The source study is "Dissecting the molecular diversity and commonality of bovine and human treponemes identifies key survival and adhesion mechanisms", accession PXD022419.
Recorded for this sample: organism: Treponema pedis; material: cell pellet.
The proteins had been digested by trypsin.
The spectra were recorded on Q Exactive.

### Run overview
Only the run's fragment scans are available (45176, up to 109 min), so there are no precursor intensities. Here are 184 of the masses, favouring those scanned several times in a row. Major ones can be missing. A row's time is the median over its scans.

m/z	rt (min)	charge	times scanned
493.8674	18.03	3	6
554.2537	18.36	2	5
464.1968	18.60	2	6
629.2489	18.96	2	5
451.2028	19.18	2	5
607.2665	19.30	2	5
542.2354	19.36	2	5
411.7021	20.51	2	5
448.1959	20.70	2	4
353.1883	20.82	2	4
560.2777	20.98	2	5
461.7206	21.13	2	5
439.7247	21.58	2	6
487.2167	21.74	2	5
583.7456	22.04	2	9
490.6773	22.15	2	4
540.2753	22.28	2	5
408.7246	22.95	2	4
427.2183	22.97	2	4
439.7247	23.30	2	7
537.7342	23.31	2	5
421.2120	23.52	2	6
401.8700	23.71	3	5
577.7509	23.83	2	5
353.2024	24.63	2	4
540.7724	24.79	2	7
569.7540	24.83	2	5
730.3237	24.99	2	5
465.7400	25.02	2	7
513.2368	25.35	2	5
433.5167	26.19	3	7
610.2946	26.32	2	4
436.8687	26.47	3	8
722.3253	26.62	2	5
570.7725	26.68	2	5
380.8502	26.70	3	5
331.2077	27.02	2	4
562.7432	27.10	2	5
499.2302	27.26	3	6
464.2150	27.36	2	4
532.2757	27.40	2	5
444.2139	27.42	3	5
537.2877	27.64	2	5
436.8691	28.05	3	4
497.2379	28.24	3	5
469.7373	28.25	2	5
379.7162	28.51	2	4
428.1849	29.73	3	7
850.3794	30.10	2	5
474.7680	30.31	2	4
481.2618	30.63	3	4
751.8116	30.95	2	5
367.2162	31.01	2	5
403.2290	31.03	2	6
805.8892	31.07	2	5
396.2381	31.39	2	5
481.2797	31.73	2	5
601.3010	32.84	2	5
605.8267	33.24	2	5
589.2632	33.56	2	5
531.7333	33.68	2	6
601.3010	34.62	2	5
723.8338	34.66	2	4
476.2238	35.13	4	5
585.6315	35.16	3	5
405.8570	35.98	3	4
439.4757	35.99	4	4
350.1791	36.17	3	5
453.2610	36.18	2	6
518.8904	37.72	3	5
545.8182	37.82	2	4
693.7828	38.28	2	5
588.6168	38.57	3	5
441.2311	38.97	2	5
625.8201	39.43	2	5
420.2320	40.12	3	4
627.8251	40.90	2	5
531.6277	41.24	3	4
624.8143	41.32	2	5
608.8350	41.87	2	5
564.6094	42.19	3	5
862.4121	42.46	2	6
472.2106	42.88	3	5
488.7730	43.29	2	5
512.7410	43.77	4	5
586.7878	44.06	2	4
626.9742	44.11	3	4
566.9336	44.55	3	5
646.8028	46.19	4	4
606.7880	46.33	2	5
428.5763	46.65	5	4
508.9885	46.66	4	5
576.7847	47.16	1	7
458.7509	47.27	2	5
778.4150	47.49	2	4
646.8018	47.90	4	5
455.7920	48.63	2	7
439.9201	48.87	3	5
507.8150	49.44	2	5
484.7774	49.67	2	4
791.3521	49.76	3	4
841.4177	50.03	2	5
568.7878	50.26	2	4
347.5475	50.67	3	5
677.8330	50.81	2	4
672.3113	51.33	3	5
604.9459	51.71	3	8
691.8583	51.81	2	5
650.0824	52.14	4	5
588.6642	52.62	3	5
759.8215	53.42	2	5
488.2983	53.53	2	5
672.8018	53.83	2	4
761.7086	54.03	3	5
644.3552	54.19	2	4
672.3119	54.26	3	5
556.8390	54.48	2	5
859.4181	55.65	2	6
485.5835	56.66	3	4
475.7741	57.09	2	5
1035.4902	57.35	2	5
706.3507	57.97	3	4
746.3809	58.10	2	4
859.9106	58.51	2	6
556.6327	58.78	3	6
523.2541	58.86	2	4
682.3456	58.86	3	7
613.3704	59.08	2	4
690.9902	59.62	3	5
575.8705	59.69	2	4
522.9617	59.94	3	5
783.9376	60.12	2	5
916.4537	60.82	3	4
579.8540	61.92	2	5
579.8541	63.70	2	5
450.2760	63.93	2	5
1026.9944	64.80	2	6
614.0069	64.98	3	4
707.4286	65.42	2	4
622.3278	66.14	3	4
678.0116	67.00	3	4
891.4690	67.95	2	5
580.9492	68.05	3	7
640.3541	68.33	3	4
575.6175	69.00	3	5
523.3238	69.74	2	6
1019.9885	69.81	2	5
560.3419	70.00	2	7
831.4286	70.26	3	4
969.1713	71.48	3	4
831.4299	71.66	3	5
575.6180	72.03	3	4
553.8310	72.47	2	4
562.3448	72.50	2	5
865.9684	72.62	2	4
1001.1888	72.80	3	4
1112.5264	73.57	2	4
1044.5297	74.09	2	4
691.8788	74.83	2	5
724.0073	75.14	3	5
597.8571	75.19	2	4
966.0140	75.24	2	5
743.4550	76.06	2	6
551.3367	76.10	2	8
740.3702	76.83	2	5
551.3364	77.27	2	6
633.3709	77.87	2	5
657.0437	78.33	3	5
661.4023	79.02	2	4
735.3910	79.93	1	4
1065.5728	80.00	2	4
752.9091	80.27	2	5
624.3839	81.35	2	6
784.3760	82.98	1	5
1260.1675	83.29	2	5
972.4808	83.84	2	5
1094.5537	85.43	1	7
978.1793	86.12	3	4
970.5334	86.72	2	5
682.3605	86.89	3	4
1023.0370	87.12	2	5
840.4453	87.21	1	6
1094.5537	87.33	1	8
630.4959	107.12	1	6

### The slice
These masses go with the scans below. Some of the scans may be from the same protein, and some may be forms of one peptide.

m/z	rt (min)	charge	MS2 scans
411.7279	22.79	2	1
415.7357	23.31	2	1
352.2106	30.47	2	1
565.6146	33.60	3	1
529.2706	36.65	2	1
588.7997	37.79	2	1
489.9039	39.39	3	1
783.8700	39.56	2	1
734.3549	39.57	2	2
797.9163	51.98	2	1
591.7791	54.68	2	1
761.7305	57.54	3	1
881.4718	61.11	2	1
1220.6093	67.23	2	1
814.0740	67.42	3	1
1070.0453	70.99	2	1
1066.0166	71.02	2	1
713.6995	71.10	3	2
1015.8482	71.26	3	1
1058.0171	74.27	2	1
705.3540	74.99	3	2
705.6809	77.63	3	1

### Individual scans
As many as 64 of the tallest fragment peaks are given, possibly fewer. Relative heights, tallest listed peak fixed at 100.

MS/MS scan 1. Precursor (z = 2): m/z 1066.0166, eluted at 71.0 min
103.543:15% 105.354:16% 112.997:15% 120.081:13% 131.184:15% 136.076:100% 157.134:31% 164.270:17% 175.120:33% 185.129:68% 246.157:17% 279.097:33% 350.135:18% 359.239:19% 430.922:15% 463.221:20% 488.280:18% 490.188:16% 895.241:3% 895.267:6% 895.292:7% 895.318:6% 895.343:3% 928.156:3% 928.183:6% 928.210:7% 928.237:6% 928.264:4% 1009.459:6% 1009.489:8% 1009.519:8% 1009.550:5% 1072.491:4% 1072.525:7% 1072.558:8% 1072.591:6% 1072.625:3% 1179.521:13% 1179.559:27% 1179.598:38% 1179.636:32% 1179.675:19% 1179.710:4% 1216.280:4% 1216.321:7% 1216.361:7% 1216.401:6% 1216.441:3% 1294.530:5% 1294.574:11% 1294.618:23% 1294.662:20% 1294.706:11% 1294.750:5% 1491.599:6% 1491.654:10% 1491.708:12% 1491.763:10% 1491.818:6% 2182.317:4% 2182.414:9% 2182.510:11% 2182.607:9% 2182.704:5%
Top hit: LAYDINM[Oxidation]N[Deamidated]GLYNMLEIAR (confidence 75%)
From: Threonine dehydrogenase (kbl, S6A928, Treponema pedis), if the peptide is right
Annotation: [(175.120, "y1"), (246.157, "y2"), (359.239, "y3"), (488.280, "y4"), (1009.519, "y8"), (1179.636, "y10"), (1294.662, "y11"), (1009.459, "y17 2+"), (185.129, "b2"), (463.221, "b4"), (157.134, "a2"), (279.097, "int. YD"), (350.135, "int. AYD"), (136.076, "immonium Y")]

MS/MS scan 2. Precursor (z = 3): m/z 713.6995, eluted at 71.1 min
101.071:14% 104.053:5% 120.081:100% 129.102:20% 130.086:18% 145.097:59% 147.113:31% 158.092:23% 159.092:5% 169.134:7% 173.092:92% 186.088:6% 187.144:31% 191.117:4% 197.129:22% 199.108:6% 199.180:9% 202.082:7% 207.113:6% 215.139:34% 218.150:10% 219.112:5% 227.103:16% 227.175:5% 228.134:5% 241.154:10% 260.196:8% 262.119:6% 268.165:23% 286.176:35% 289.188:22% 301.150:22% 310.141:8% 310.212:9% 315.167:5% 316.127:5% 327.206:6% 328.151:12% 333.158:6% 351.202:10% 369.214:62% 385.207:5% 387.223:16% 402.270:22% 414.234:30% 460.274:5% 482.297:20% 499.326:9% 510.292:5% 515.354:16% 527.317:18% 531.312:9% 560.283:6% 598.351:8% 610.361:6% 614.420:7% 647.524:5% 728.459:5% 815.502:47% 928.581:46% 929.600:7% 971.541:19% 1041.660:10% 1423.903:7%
Top hit: NAFNITAMSFAPETIAAEIK (confidence 90%)
From: Threonine dehydrogenase (kbl, S6A928, Treponema pedis)
Annotation: [(147.113, "y1"), (260.196, "y2"), (460.274, "y4"), (531.312, "y5"), (971.541, "y9"), (186.088, "b2"), (333.158, "b3"), (560.283, "b5"), (129.102, "y1-H2O"), (130.086, "y1-NH3"), (316.127, "b3-NH3"), (158.092, "a2"), (310.141, "int. PET-H2O"), (328.151, "int. PET"), (385.207, "int. IAAE"), (104.053, "immonium M"), (120.081, "immonium F")]
Likely interfering peptide: TALTILSNVLLAAK, charge 2, m/z 714.45; its peaks: b2 173.092, y2 218.150, b3 286.176, y3 289.188, b4 387.223, y4 402.270, y5 515.354, y6 614.420, y8 815.502, y9 928.581, y10 1041.660

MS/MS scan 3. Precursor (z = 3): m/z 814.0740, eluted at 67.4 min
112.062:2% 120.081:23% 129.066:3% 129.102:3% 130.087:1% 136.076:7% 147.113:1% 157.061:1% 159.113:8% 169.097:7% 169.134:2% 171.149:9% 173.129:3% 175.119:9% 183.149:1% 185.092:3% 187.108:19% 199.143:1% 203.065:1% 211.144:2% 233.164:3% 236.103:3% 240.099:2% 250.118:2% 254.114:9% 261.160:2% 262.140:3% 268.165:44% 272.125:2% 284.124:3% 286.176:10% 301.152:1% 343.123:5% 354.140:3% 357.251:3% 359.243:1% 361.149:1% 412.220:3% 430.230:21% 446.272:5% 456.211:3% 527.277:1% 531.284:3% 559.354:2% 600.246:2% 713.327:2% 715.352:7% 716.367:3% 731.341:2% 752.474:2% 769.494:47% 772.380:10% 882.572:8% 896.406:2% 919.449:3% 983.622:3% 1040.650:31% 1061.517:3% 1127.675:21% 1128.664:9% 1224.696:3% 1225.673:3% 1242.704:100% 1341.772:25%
Top hit: EQNYTLFVPSSIAAFGPSTPADK (confidence 90%)
From: Threonine dehydrogenase (kbl, S6A928, Treponema pedis)
Annotation: [(147.113, "y1"), (262.140, "y2"), (430.230, "y4"), (531.284, "y5"), (715.352, "y7"), (772.380, "y8"), (919.449, "y9"), (1061.517, "y11"), (896.406, "b7"), (129.102, "y1-H2O"), (130.087, "y1-NH3"), (412.220, "y4-H2O"), (240.099, "b2-H2O"), (354.140, "b3-H2O"), (731.341, "b6-H2O"), (120.081, "immonium F"), (136.076, "immonium Y")]

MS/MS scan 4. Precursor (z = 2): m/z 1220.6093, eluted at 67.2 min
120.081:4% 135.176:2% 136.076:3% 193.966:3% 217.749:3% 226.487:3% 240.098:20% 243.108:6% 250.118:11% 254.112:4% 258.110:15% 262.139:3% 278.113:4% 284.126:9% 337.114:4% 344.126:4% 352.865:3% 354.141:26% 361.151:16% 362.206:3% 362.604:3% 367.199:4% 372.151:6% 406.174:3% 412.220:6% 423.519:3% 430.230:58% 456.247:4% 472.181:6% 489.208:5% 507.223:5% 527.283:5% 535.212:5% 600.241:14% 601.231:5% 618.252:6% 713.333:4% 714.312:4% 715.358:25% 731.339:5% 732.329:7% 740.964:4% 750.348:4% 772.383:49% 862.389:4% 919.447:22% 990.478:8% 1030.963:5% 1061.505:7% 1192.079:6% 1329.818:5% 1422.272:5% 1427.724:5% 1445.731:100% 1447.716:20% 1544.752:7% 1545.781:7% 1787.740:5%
The same neutral mass as scan 3, in a different charge state and at about the same time. Shared peaks include scan 3's y2, y4, y7, y8, y9 and y11.
Top hit: EQNYTLFVPSSIAAFGPSTPADK (confidence 99%)
From: Threonine dehydrogenase (kbl, S6A928, Treponema pedis)
Annotation: [(262.139, "y2"), (430.230, "y4"), (715.358, "y7"), (772.383, "y8"), (919.447, "y9"), (990.478, "y10"), (1061.505, "y11"), (1445.731, "y15"), (258.110, "b2"), (372.151, "b3"), (535.212, "b4"), (412.220, "y4-H2O"), (1427.724, "y15-H2O"), (240.098, "b2-H2O"), (354.141, "b3-H2O"), (618.252, "b5-H2O"), (731.339, "b6-H2O"), (732.329, "b6-NH3"), (507.223, "a4"), (243.108, "int. QN"), (250.118, "int. NY-CO"), (278.113, "int. NY"), (284.126, "int. PAD"), (362.206, "int. TLF"), (406.174, "int. QNY"), (456.247, "int. PSSIA"), (527.283, "int. PSSIAA"), (120.081, "immonium F"), (136.076, "immonium Y")]

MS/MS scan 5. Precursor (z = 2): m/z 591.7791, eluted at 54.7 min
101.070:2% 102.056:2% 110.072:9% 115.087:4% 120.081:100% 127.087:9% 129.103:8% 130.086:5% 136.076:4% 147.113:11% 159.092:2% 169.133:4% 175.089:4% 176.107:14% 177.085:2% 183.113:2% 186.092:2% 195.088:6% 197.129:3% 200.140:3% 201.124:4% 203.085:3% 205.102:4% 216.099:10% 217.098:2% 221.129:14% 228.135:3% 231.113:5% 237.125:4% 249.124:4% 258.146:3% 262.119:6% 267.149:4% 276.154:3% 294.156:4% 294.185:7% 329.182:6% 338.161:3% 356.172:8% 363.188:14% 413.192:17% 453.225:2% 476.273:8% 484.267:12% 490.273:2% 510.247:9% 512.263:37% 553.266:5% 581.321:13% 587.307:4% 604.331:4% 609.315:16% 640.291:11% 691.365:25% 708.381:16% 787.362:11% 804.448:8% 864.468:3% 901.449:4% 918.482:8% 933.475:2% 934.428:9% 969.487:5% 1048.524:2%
Top hit: FTFFSSGDFK (confidence 99%)
From: DUF600 domain-containing protein (TPE_1333, S5ZZR6, Treponema pedis)
Annotation: [(147.113, "y1"), (294.185, "y2"), (553.266, "y5"), (640.291, "y6"), (787.362, "y7"), (934.428, "y8"), (249.124, "b2"), (129.103, "y1-H2O"), (130.086, "y1-NH3"), (231.113, "b2-H2O"), (221.129, "a2"), (120.081, "immonium F")]
Likely interfering peptide: AFHGVPVFNLSQLSEK, charge 3, m/z 591.65; its peaks: y2 276.154, b3 356.172, y3 363.188, b4 413.192, y4 476.273, b5 512.263, y5 604.331, b6 609.315, y6 691.365, b7 708.381, y7 804.448

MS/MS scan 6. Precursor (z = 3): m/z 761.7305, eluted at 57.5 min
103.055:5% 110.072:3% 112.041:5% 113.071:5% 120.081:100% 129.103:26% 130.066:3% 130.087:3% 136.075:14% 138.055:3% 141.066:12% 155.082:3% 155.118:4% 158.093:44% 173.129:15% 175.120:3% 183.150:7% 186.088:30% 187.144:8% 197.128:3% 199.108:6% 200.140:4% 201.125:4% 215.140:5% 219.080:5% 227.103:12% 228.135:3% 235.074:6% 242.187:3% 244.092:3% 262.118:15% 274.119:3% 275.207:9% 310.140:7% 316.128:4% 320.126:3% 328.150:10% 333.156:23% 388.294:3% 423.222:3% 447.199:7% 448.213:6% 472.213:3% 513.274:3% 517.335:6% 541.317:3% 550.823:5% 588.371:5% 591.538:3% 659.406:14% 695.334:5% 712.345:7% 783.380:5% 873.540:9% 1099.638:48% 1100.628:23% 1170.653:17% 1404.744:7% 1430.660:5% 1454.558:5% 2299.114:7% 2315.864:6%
Top hit: NAFNITAM[Oxidation]SFAPETIAAEIKK (confidence 99%)
From: Threonine dehydrogenase (kbl, S6A928, Treponema pedis)
Annotation: [(275.207, "y2"), (388.294, "y3"), (517.335, "y4"), (588.371, "y5"), (659.406, "y6"), (873.540, "y8"), (1099.638, "y10"), (186.088, "b2"), (333.156, "b3"), (447.199, "b4"), (129.103, "y1-H2O"), (130.087, "y1-NH3"), (541.317, "y10-H2O 2+"), (316.128, "b3-NH3"), (158.093, "a2"), (187.144, "int. IT-CO"), (197.128, "int. IT-H2O"), (199.108, "int. PE-CO"), (200.140, "int. NI-CO"), (215.140, "int. IT"), (219.080, "int. AM[Oxidation]"), (227.103, "int. PE"), (228.135, "int. NI"), (235.074, "int. M[Oxidation]S"), (242.187, "int. IK"), (262.118, "int. FN"), (310.140, "int. PET-H2O"), (320.126, "int. TAM[Oxidation]"), (328.150, "int. PET"), (120.081, "immonium F")]

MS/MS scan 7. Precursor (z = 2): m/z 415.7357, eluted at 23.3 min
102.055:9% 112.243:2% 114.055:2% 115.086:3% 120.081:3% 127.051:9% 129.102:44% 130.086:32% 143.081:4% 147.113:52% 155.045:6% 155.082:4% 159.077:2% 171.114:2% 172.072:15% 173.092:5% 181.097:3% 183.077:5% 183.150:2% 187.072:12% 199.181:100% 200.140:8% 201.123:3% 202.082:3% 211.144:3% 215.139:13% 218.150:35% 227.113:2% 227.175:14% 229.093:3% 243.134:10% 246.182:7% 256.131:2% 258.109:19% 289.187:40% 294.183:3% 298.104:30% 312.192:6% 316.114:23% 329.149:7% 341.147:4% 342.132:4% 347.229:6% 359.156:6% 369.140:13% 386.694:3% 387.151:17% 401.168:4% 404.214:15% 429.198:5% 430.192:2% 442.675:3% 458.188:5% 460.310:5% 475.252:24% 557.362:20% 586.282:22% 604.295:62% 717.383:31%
Top hit: LLEADAAK (confidence 99%)
From: Threonine dehydrogenase (kbl, S6A928, Treponema pedis)
Annotation: [(147.113, "y1"), (218.150, "y2"), (289.187, "y3"), (404.214, "y4"), (475.252, "y5"), (604.295, "y6"), (717.383, "y7"), (227.175, "b2"), (129.102, "y1-H2O"), (130.086, "y1-NH3"), (200.140, "y2-H2O"), (201.123, "y2-NH3"), (586.282, "y6-H2O"), (199.181, "a2"), (115.086, "int. AA-CO"), (143.081, "int. AA"), (159.077, "int. AD-CO"), (187.072, "int. AD"), (215.139, "int. LE-CO"), (243.134, "int. LE"), (258.109, "int. ADA"), (298.104, "int. EAD-H2O"), (316.114, "int. EAD"), (387.151, "int. EADA"), (429.198, "int. LEAD"), (102.055, "immonium E")]

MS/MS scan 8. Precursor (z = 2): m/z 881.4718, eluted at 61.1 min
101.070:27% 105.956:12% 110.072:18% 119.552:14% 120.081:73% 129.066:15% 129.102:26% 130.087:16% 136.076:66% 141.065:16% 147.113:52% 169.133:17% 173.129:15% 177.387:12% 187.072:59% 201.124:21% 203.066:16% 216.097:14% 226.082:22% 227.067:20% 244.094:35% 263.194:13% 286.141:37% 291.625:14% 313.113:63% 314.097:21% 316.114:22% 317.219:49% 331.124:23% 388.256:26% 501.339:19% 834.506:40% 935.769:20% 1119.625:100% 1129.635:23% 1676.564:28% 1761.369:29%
Top hit: QDSLQAGEVGYIIAGIK (confidence 99%)
From: Elongation factor 4 (lepA, S6A4P4, Treponema pedis)
Annotation: [(147.113, "y1"), (317.219, "y3"), (388.256, "y4"), (501.339, "y5"), (834.506, "y8"), (1119.625, "y11"), (244.094, "b2"), (331.124, "b3"), (129.102, "y1-H2O"), (130.087, "y1-NH3"), (226.082, "b2-H2O"), (227.067, "b2-NH3"), (313.113, "b3-H2O"), (314.097, "b3-NH3"), (101.070, "a1"), (216.097, "a2"), (129.066, "int. AG"), (173.129, "int. SL-CO"), (187.072, "int. GE"), (201.124, "int. SL"), (203.066, "int. DS"), (286.141, "int. GEV"), (136.076, "immonium Y")]

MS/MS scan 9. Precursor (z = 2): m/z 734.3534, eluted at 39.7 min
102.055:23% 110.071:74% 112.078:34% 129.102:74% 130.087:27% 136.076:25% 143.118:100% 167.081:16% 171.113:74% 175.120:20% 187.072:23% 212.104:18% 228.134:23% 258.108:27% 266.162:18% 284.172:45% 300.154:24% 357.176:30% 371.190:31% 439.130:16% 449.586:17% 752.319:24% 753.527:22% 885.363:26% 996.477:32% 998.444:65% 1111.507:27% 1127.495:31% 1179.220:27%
Top hit: VAGELLC[Carbamidomethyl]DYYHK (confidence 99%)
From: Threonine dehydrogenase (kbl, S6A928, Treponema pedis)
Annotation: [(284.172, "y2"), (885.363, "y6"), (998.444, "y7"), (171.113, "b2"), (228.134, "b3"), (357.176, "b4"), (129.102, "y1-H2O"), (130.087, "y1-NH3"), (266.162, "y2-H2O"), (143.118, "a2"), (187.072, "int. GE"), (258.108, "int. AGE"), (300.154, "int. GEL"), (371.190, "int. AGEL"), (439.130, "int. C[Carbamidomethyl]DY"), (102.055, "immonium E"), (110.071, "immonium H"), (136.076, "immonium Y")]

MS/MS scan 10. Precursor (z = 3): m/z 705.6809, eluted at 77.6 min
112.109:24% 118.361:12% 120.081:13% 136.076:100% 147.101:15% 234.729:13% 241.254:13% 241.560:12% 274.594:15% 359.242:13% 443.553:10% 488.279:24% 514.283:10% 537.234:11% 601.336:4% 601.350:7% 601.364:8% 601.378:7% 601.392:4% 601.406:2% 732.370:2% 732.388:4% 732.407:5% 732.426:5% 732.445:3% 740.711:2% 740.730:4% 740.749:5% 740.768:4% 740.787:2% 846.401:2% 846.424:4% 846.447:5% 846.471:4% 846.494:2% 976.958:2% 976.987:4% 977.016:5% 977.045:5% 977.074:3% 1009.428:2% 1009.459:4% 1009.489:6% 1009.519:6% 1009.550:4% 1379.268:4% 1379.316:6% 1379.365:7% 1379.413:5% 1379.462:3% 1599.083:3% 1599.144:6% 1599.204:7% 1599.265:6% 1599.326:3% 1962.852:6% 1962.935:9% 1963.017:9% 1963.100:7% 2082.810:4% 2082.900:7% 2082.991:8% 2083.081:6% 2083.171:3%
Top hit: LAYDINMN[Deamidated]GLYNMLEIAR (confidence 70%); LAYDIN[Deamidated]MNGLYNMLEIAR (confidence 15%)
From: Threonine dehydrogenase (kbl, S6A928, Treponema pedis)
Annotation, taking the likeliest candidate: [(359.242, "y3"), (488.279, "y4"), (601.364, "y5"), (732.407, "y6"), (846.447, "y7"), (1009.519, "y8"), (136.076, "immonium Y")]

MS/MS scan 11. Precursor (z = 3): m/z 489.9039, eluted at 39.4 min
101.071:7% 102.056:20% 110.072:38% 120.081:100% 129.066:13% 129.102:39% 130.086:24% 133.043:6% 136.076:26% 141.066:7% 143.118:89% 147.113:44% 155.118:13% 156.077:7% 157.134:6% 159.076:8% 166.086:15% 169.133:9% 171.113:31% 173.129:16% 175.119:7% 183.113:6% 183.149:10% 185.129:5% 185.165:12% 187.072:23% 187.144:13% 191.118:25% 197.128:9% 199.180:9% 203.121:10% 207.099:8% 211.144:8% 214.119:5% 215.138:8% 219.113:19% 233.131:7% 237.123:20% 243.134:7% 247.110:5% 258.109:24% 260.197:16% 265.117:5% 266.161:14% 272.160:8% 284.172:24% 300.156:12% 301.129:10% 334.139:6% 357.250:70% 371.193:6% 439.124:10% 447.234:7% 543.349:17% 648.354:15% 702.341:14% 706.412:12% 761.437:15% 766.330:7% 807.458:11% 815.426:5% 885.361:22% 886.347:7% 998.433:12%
Same neutral mass as scan 9, at another charge and at about the same time. Recurring here: scan 9's b2, y2, y6 and y7.
Top hit: VAGELLC[Carbamidomethyl]DYYHK (confidence 99%)
From: Threonine dehydrogenase (kbl, S6A928, Treponema pedis)
Annotation: [(147.113, "y1"), (284.172, "y2"), (447.234, "y3"), (885.361, "y6"), (998.433, "y7"), (171.113, "b2"), (129.102, "y1-H2O"), (130.086, "y1-NH3"), (266.161, "y2-H2O"), (143.118, "a2"), (258.109, "int. AGE"), (300.156, "int. GEL"), (371.193, "int. AGEL"), (439.124, "int. C[Carbamidomethyl]DY"), (102.056, "immonium E"), (110.072, "immonium H"), (133.043, "immonium C(cam)"), (136.076, "immonium Y")]
Likely interfering peptide: GLTYSVPLK, charge 2, m/z 489.29; its peaks: y2 260.197, b3 272.160, y3 357.250, y5 543.349, y6 706.412, y7 807.458

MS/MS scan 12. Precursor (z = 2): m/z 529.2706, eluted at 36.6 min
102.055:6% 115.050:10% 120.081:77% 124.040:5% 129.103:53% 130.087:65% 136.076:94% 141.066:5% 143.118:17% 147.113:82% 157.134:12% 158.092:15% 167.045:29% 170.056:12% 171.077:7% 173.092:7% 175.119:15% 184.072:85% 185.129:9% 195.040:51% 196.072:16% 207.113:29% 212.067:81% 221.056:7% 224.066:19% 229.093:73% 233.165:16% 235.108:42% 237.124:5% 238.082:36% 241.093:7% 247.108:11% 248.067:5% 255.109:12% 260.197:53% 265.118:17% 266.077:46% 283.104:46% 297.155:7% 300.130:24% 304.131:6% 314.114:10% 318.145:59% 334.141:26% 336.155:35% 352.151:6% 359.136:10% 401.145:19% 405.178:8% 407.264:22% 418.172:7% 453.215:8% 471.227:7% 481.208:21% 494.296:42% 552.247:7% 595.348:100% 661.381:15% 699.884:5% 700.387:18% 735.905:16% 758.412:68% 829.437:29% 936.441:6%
Top hit: NNAYTSFIK (confidence 99%)
From: Threonine dehydrogenase (kbl, S6A928, Treponema pedis)
Annotation: [(147.113, "y1"), (260.197, "y2"), (407.264, "y3"), (494.296, "y4"), (595.348, "y5"), (758.412, "y6"), (829.437, "y7"), (229.093, "b2"), (300.130, "b3"), (129.103, "y1-H2O"), (130.087, "y1-NH3"), (212.067, "b2-NH3"), (283.104, "b3-NH3"), (207.113, "int. AY-CO"), (235.108, "int. AY"), (237.124, "int. YT-CO"), (247.108, "int. YT-H2O"), (265.118, "int. YT"), (318.145, "int. AYT-H2O"), (334.141, "int. YTS-H2O"), (336.155, "int. AYT"), (352.151, "int. YTS"), (120.081, "immonium F"), (136.076, "immonium Y")]

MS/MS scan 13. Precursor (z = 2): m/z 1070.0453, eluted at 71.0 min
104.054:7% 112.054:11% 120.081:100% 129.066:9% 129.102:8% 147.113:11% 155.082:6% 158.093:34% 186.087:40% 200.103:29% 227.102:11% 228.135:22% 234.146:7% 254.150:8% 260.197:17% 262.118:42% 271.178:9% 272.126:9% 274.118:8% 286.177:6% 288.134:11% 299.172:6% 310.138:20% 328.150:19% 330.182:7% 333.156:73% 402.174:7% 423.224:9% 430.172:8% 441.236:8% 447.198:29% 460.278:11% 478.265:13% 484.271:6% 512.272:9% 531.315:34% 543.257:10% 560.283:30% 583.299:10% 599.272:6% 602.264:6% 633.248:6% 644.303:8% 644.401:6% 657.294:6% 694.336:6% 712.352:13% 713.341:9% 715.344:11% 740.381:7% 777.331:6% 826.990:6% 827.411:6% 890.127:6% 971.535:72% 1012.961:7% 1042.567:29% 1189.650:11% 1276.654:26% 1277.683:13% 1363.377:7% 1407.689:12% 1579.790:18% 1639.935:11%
The same neutral mass as scan 2, at another charge and at about the same time. Recurring here: scan 2's b2, b3, b5, y1, y2, y4, y5 and y9.
Top hit: NAFNITAMSFAPETIAAEIK (confidence 99%)
From: Threonine dehydrogenase (kbl, S6A928, Treponema pedis)
Annotation: [(147.113, "y1"), (260.197, "y2"), (460.278, "y4"), (531.315, "y5"), (644.401, "y6"), (971.535, "y9"), (1042.567, "y10"), (1189.650, "y11"), (1579.790, "y15"), (186.087, "b2"), (333.156, "b3"), (447.198, "b4"), (560.283, "b5"), (129.102, "y1-H2O"), (430.172, "b4-NH3"), (543.257, "b5-NH3"), (644.303, "b6-NH3"), (715.344, "b7-NH3"), (158.093, "a2"), (227.102, "int. PE"), (228.135, "int. NI"), (262.118, "int. FN"), (272.126, "int. AAE"), (286.177, "int. ITA"), (310.138, "int. PET-H2O"), (328.150, "int. PET"), (441.236, "int. PETI"), (512.272, "int. PETIA"), (104.054, "immonium M"), (120.081, "immonium F")]

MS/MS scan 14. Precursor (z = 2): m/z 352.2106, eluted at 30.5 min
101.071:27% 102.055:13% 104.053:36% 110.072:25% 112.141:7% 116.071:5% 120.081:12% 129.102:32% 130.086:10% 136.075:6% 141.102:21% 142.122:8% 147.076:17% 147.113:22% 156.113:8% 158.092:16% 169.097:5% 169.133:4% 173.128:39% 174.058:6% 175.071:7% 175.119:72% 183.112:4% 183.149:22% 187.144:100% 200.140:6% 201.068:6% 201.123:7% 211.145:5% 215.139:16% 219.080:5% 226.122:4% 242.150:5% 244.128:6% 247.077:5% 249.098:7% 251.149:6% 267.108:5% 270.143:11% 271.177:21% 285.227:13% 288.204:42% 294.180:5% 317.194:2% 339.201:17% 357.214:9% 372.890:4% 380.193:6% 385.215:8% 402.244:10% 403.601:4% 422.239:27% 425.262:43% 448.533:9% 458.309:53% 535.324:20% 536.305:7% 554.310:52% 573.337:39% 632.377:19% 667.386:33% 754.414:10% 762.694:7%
Top hit: APLAGFK (confidence 85%)
From: Elongation factor 4 (lepA, S6A4P4, Treponema pedis)
Annotation: [(147.113, "y1"), (294.180, "y2"), (422.239, "y4"), (535.324, "y5"), (632.377, "y6"), (169.097, "b2"), (129.102, "y1-H2O"), (130.086, "y1-NH3"), (141.102, "a2"), (120.081, "immonium F")]

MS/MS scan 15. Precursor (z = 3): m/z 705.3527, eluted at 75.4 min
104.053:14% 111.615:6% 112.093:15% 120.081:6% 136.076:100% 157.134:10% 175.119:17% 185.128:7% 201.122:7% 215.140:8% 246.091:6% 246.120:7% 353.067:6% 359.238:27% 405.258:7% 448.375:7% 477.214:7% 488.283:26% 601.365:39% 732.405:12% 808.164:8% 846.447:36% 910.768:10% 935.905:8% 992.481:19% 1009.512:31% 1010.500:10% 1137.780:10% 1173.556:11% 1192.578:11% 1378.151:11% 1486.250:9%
Top hit: LAYDINMNGLYNMLEIAR (confidence 90%)
From: Threonine dehydrogenase (kbl, S6A928, Treponema pedis)
Annotation: [(175.119, "y1"), (359.238, "y3"), (488.283, "y4"), (601.365, "y5"), (732.405, "y6"), (846.447, "y7"), (1009.512, "y8"), (185.128, "b2"), (992.481, "y8-NH3"), (157.134, "a2"), (246.091, "int. NM"), (104.053, "immonium M"), (136.076, "immonium Y")]

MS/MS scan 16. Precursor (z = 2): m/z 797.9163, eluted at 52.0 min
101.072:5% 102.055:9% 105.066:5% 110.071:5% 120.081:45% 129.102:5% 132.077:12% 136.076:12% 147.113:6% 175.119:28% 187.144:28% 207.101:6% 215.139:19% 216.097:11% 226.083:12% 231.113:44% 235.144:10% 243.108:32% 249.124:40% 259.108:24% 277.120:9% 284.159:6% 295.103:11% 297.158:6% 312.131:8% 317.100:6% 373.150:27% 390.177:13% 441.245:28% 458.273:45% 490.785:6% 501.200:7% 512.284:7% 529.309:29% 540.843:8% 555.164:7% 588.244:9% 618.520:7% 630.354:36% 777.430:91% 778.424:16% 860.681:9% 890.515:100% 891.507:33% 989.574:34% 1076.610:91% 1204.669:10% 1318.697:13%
Top hit: EFNQSVIFTAPSVR (confidence 99%)
From: Elongation factor 4 (lepA, S6A4P4, Treponema pedis)
Annotation: [(175.119, "y1"), (458.273, "y4"), (529.309, "y5"), (630.354, "y6"), (777.430, "y7"), (890.515, "y8"), (989.574, "y9"), (1076.610, "y10"), (1204.669, "y11"), (1318.697, "y12"), (277.120, "b2"), (441.245, "y4-NH3"), (512.284, "y5-NH3"), (259.108, "b2-H2O"), (373.150, "b3-H2O"), (501.200, "b4-H2O"), (588.244, "b5-H2O"), (102.055, "a1"), (249.124, "a2"), (216.097, "int. QS"), (243.108, "int. NQ"), (284.159, "int. PSV"), (390.177, "int. FNQ"), (101.072, "immonium Q"), (120.081, "immonium F")]

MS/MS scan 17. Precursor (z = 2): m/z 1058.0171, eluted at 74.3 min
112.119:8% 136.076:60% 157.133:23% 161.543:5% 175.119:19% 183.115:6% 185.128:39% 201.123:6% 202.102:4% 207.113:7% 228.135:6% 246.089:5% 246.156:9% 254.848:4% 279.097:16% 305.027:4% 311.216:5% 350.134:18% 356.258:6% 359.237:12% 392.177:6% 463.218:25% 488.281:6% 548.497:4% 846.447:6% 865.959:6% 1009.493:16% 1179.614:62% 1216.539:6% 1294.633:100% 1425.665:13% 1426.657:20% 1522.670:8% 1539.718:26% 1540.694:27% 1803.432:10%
Against scan 15, this peptide measures about 0.98 Da heavier. Recurring here: that scan's b2, y1, y3, y4 and y7.
Top hit: LAYDINMN[Deamidated]GLYNMLEIAR (confidence 99%)
From: Threonine dehydrogenase (kbl, S6A928, Treponema pedis)
Annotation: [(175.119, "y1"), (246.156, "y2"), (359.237, "y3"), (488.281, "y4"), (846.447, "y7"), (1179.614, "y10"), (1294.633, "y11"), (1425.665, "y12"), (1539.718, "y13"), (185.128, "b2"), (463.218, "b4"), (157.133, "a2"), (228.135, "int. IN"), (246.089, "int. NM"), (279.097, "int. YD"), (350.134, "int. AYD"), (392.177, "int. YDI"), (136.076, "immonium Y"), (1426.657, "y12 M+1")]

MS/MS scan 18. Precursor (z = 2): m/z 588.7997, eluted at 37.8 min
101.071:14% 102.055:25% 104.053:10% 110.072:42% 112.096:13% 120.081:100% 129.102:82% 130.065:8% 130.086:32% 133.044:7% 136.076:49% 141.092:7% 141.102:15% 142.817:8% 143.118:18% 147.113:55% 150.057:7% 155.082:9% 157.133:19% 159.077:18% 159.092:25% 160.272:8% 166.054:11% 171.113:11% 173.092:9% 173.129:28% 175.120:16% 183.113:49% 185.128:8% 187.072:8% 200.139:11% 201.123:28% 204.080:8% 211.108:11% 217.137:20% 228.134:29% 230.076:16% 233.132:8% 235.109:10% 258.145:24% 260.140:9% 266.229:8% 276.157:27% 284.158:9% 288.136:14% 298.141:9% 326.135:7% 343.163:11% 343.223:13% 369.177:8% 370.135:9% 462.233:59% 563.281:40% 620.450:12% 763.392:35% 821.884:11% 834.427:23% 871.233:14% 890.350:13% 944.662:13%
Top hit: LNDASLTWEK (confidence 99%)
From: Elongation factor 4 (lepA, S6A4P4, Treponema pedis)
Annotation: [(147.113, "y1"), (276.157, "y2"), (462.233, "y3"), (563.281, "y4"), (763.392, "y6"), (834.427, "y7"), (228.134, "b2"), (343.163, "b3"), (129.102, "y1-H2O"), (130.086, "y1-NH3"), (258.145, "y2-H2O"), (211.108, "b2-NH3"), (326.135, "b3-NH3"), (200.139, "a2"), (102.055, "immonium E"), (159.092, "immonium W")]

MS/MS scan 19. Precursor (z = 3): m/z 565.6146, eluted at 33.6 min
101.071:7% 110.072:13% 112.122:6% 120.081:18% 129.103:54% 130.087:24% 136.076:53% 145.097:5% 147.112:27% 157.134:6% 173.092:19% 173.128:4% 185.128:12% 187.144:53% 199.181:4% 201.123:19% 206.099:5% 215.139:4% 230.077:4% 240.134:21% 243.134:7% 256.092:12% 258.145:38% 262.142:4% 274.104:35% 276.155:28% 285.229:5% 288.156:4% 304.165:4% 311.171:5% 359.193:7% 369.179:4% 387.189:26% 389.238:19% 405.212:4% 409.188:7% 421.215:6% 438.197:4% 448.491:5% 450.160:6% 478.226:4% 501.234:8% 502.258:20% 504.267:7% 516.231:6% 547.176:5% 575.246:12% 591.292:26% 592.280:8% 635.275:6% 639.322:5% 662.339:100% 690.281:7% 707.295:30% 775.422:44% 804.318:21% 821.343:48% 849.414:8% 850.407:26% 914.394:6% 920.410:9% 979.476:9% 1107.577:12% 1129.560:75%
Top hit: KEYGNDNVIASDIEK (confidence 99%)
From: Threonine dehydrogenase (kbl, S6A928, Treponema pedis)
Annotation: [(147.112, "y1"), (276.155, "y2"), (389.238, "y3"), (504.267, "y4"), (591.292, "y5"), (662.339, "y6"), (775.422, "y7"), (258.145, "b2"), (421.215, "b3"), (478.226, "b4"), (592.280, "b5"), (707.295, "b6"), (821.343, "b7"), (920.410, "b8"), (129.103, "y1-H2O"), (130.087, "y1-NH3"), (240.134, "b2-H2O"), (575.246, "b5-NH3"), (690.281, "b6-NH3"), (804.318, "b7-NH3"), (157.134, "int. IA-CO"), (185.128, "int. IA"), (215.139, "int. IE-CO"), (230.077, "int. ND"), (243.134, "int. IE"), (256.092, "int. ASD-H2O"), (274.104, "int. ASD"), (387.189, "int. IASD"), (450.160, "int. YGND"), (136.076, "immonium Y")]

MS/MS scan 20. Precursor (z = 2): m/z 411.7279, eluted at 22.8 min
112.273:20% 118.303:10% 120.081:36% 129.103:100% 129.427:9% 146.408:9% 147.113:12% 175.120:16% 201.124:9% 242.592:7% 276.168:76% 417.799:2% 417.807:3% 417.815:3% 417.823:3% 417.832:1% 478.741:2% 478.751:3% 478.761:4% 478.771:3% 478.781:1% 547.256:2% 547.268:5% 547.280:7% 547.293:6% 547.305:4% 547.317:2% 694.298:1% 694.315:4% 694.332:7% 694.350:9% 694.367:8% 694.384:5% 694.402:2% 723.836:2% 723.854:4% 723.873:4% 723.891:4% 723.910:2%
Top hit: KFGVDTR (confidence 95%)
From: Threonine dehydrogenase (kbl, S6A928, Treponema pedis)
Annotation: [(175.120, "y1"), (547.280, "y5"), (694.350, "y6"), (276.168, "b2"), (547.293, "b5"), (120.081, "immonium F")]

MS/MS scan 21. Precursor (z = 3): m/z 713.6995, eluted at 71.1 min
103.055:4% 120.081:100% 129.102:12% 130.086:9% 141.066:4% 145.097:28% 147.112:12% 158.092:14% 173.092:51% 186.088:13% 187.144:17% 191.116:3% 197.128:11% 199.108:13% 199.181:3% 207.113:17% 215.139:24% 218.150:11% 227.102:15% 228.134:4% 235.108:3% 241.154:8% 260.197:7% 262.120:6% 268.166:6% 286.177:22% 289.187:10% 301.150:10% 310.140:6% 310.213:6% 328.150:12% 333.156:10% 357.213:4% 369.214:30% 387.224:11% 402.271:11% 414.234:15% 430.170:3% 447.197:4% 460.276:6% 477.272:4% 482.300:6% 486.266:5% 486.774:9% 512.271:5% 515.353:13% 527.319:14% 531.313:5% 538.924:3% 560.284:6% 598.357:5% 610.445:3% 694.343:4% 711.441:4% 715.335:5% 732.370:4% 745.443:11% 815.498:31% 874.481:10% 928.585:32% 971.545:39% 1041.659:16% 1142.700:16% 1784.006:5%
The same precursor as scan 2 and at about the same time. Shared peaks include that scan's b2, b3, b5, y1, y2, y4, y5 and y9.
Top hit: NAFNITAMSFAPETIAAEIK (confidence 99%)
From: Threonine dehydrogenase (kbl, S6A928, Treponema pedis)
Annotation: [(147.112, "y1"), (260.197, "y2"), (460.276, "y4"), (531.313, "y5"), (745.443, "y7"), (874.481, "y8"), (971.545, "y9"), (486.266, "y9 2+"), (186.088, "b2"), (333.156, "b3"), (447.197, "b4"), (560.284, "b5"), (732.370, "b7"), (129.102, "y1-H2O"), (130.086, "y1-NH3"), (477.272, "y9-H2O 2+"), (430.170, "b4-NH3"), (715.335, "b7-NH3"), (158.092, "a2"), (310.140, "int. PET-H2O"), (328.150, "int. PET"), (357.213, "int. TIAA"), (512.271, "int. PETIA"), (120.081, "immonium F")]
Likely interfering peptide: TALTILSNVLLAAK, charge 2, m/z 714.45; its peaks: b2 173.092, y2 218.150, b3 286.177, y3 289.187, b4 387.224, y4 402.271, y5 515.353, y8 815.498, y9 928.585, y10 1041.659

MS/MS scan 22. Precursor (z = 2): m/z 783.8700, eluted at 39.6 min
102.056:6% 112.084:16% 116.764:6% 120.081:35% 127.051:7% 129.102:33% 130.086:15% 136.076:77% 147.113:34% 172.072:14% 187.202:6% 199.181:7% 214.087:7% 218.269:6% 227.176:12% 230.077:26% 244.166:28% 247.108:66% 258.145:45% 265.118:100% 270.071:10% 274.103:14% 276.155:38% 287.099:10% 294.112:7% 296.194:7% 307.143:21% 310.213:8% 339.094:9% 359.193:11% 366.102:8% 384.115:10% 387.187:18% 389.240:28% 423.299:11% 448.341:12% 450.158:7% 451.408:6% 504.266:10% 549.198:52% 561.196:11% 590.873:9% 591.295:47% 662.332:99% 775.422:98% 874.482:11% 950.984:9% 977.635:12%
Relative to scan 19, this peptide measures about 128.10 Da lighter. The peaks in common include that scan's y1, y2, y3, y4, y5, y6 and y7.
Top hit: EYGNDNVIASDIEK (confidence 99%)
From: Threonine dehydrogenase (kbl, S6A928, Treponema pedis)
Annotation: [(147.113, "y1"), (276.155, "y2"), (389.240, "y3"), (504.266, "y4"), (591.295, "y5"), (662.332, "y6"), (775.422, "y7"), (874.482, "y8"), (129.102, "y1-H2O"), (130.086, "y1-NH3"), (258.145, "y2-H2O"), (561.196, "b5-H2O"), (102.056, "a1"), (265.118, "a2"), (172.072, "int. GN"), (230.077, "int. ND"), (274.103, "int. ASD"), (287.099, "int. GND"), (387.187, "int. IASD"), (136.076, "immonium Y")]

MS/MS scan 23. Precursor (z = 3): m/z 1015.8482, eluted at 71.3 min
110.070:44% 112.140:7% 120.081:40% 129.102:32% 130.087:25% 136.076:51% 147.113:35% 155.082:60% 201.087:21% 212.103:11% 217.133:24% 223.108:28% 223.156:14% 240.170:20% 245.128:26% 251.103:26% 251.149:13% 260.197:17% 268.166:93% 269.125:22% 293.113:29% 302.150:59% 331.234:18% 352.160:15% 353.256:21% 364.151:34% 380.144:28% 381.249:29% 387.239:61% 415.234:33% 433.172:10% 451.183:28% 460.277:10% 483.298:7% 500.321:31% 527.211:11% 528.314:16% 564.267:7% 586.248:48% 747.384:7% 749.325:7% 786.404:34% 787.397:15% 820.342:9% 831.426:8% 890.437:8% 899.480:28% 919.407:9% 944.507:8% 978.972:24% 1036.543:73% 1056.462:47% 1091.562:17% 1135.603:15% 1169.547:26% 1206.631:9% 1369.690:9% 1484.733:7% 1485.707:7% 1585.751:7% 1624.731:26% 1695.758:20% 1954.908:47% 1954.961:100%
Top hit: FPGLISYEALPGGGTTDYAVHIYYEALK (confidence 99%)
From: Threonine dehydrogenase (kbl, S6A928, Treponema pedis)
Annotation: [(147.113, "y1"), (260.197, "y2"), (331.234, "y3"), (460.277, "y4"), (786.404, "y6"), (899.480, "y7"), (1036.543, "y8"), (1135.603, "y9"), (1206.631, "y10"), (1369.690, "y11"), (1484.733, "y12"), (1954.961, "y18"), (245.128, "b2"), (302.150, "b3"), (415.234, "b4"), (528.314, "b5"), (1091.562, "b10"), (129.102, "y1-H2O"), (130.087, "y1-NH3"), (217.133, "a2"), (387.239, "a4"), (500.321, "a5"), (155.082, "int. PG"), (201.087, "int. EA"), (212.103, "int. PGG"), (223.108, "int. SY-CO"), (223.156, "int. HI-CO"), (251.103, "int. SY"), (251.149, "int. HI"), (268.166, "int. PGL"), (269.125, "int. PGGG"), (293.113, "int. YE"), (364.151, "int. YEA"), (380.144, "int. SYE"), (381.249, "int. PGLI"), (451.183, "int. SYEA"), (527.211, "int. YYEA"), (110.070, "immonium H"), (120.081, "immonium F"), (136.076, "immonium Y")]

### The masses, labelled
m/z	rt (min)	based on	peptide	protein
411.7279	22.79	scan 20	KFGVDTR	kbl
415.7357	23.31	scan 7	LLEADAAK	kbl
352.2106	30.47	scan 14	APLAGFK	lepA
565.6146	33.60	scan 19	KEYGNDNVIASDIEK	kbl
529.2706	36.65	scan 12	NNAYTSFIK	kbl
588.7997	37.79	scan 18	LNDASLTWEK	lepA
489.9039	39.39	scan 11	VAGELLC[Carbamidomethyl]DYYHK	kbl
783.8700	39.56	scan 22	EYGNDNVIASDIEK	kbl
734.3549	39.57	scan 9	VAGELLC[Carbamidomethyl]DYYHK	kbl
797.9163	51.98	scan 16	EFNQSVIFTAPSVR	lepA
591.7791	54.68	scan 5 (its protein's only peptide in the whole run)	FTFFSSGDFK	DUF600 domain-containing protein (S5ZZR6) (rests on one peptide)
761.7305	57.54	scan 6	NAFNITAM[Oxidation]SFAPETIAAEIKK	kbl
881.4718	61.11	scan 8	QDSLQAGEVGYIIAGIK	lepA
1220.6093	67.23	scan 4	EQNYTLFVPSSIAAFGPSTPADK	kbl
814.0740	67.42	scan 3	EQNYTLFVPSSIAAFGPSTPADK	kbl
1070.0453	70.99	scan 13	NAFNITAMSFAPETIAAEIK	kbl
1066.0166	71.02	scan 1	LAYDINM[Oxidation]N[Deamidated]GLYNMLEIAR (uncertain)	kbl, if the peptide is right
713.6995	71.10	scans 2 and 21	NAFNITAMSFAPETIAAEIK	kbl
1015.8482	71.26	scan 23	FPGLISYEALPGGGTTDYAVHIYYEALK	kbl
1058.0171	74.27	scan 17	LAYDINMN[Deamidated]GLYNMLEIAR	kbl
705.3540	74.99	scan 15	LAYDINMNGLYNMLEIAR	kbl
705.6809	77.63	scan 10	LAYDINMN[Deamidated]GLYNMLEIAR (uncertain)	kbl

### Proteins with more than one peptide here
- Scans 2, 3, 4, 6, 7, 9, 10, 11, 12, 13, 15, 17, 19, 20, 21, 22 and 23: 11 peptides of Threonine dehydrogenase (kbl, S6A928, Treponema pedis). These scans cover residues 25-39, 91-131, 149-167, 171-207, 227-234 and 239-259 of its 358 residues. Scan 1 may belong here too.
- Scans 8, 14, 16 and 18: 4 peptides of Elongation factor 4 (lepA, S6A4P4, Treponema pedis). These scans cover residues 250-266, 286-292, 322-331 and 361-374 of its 601 residues.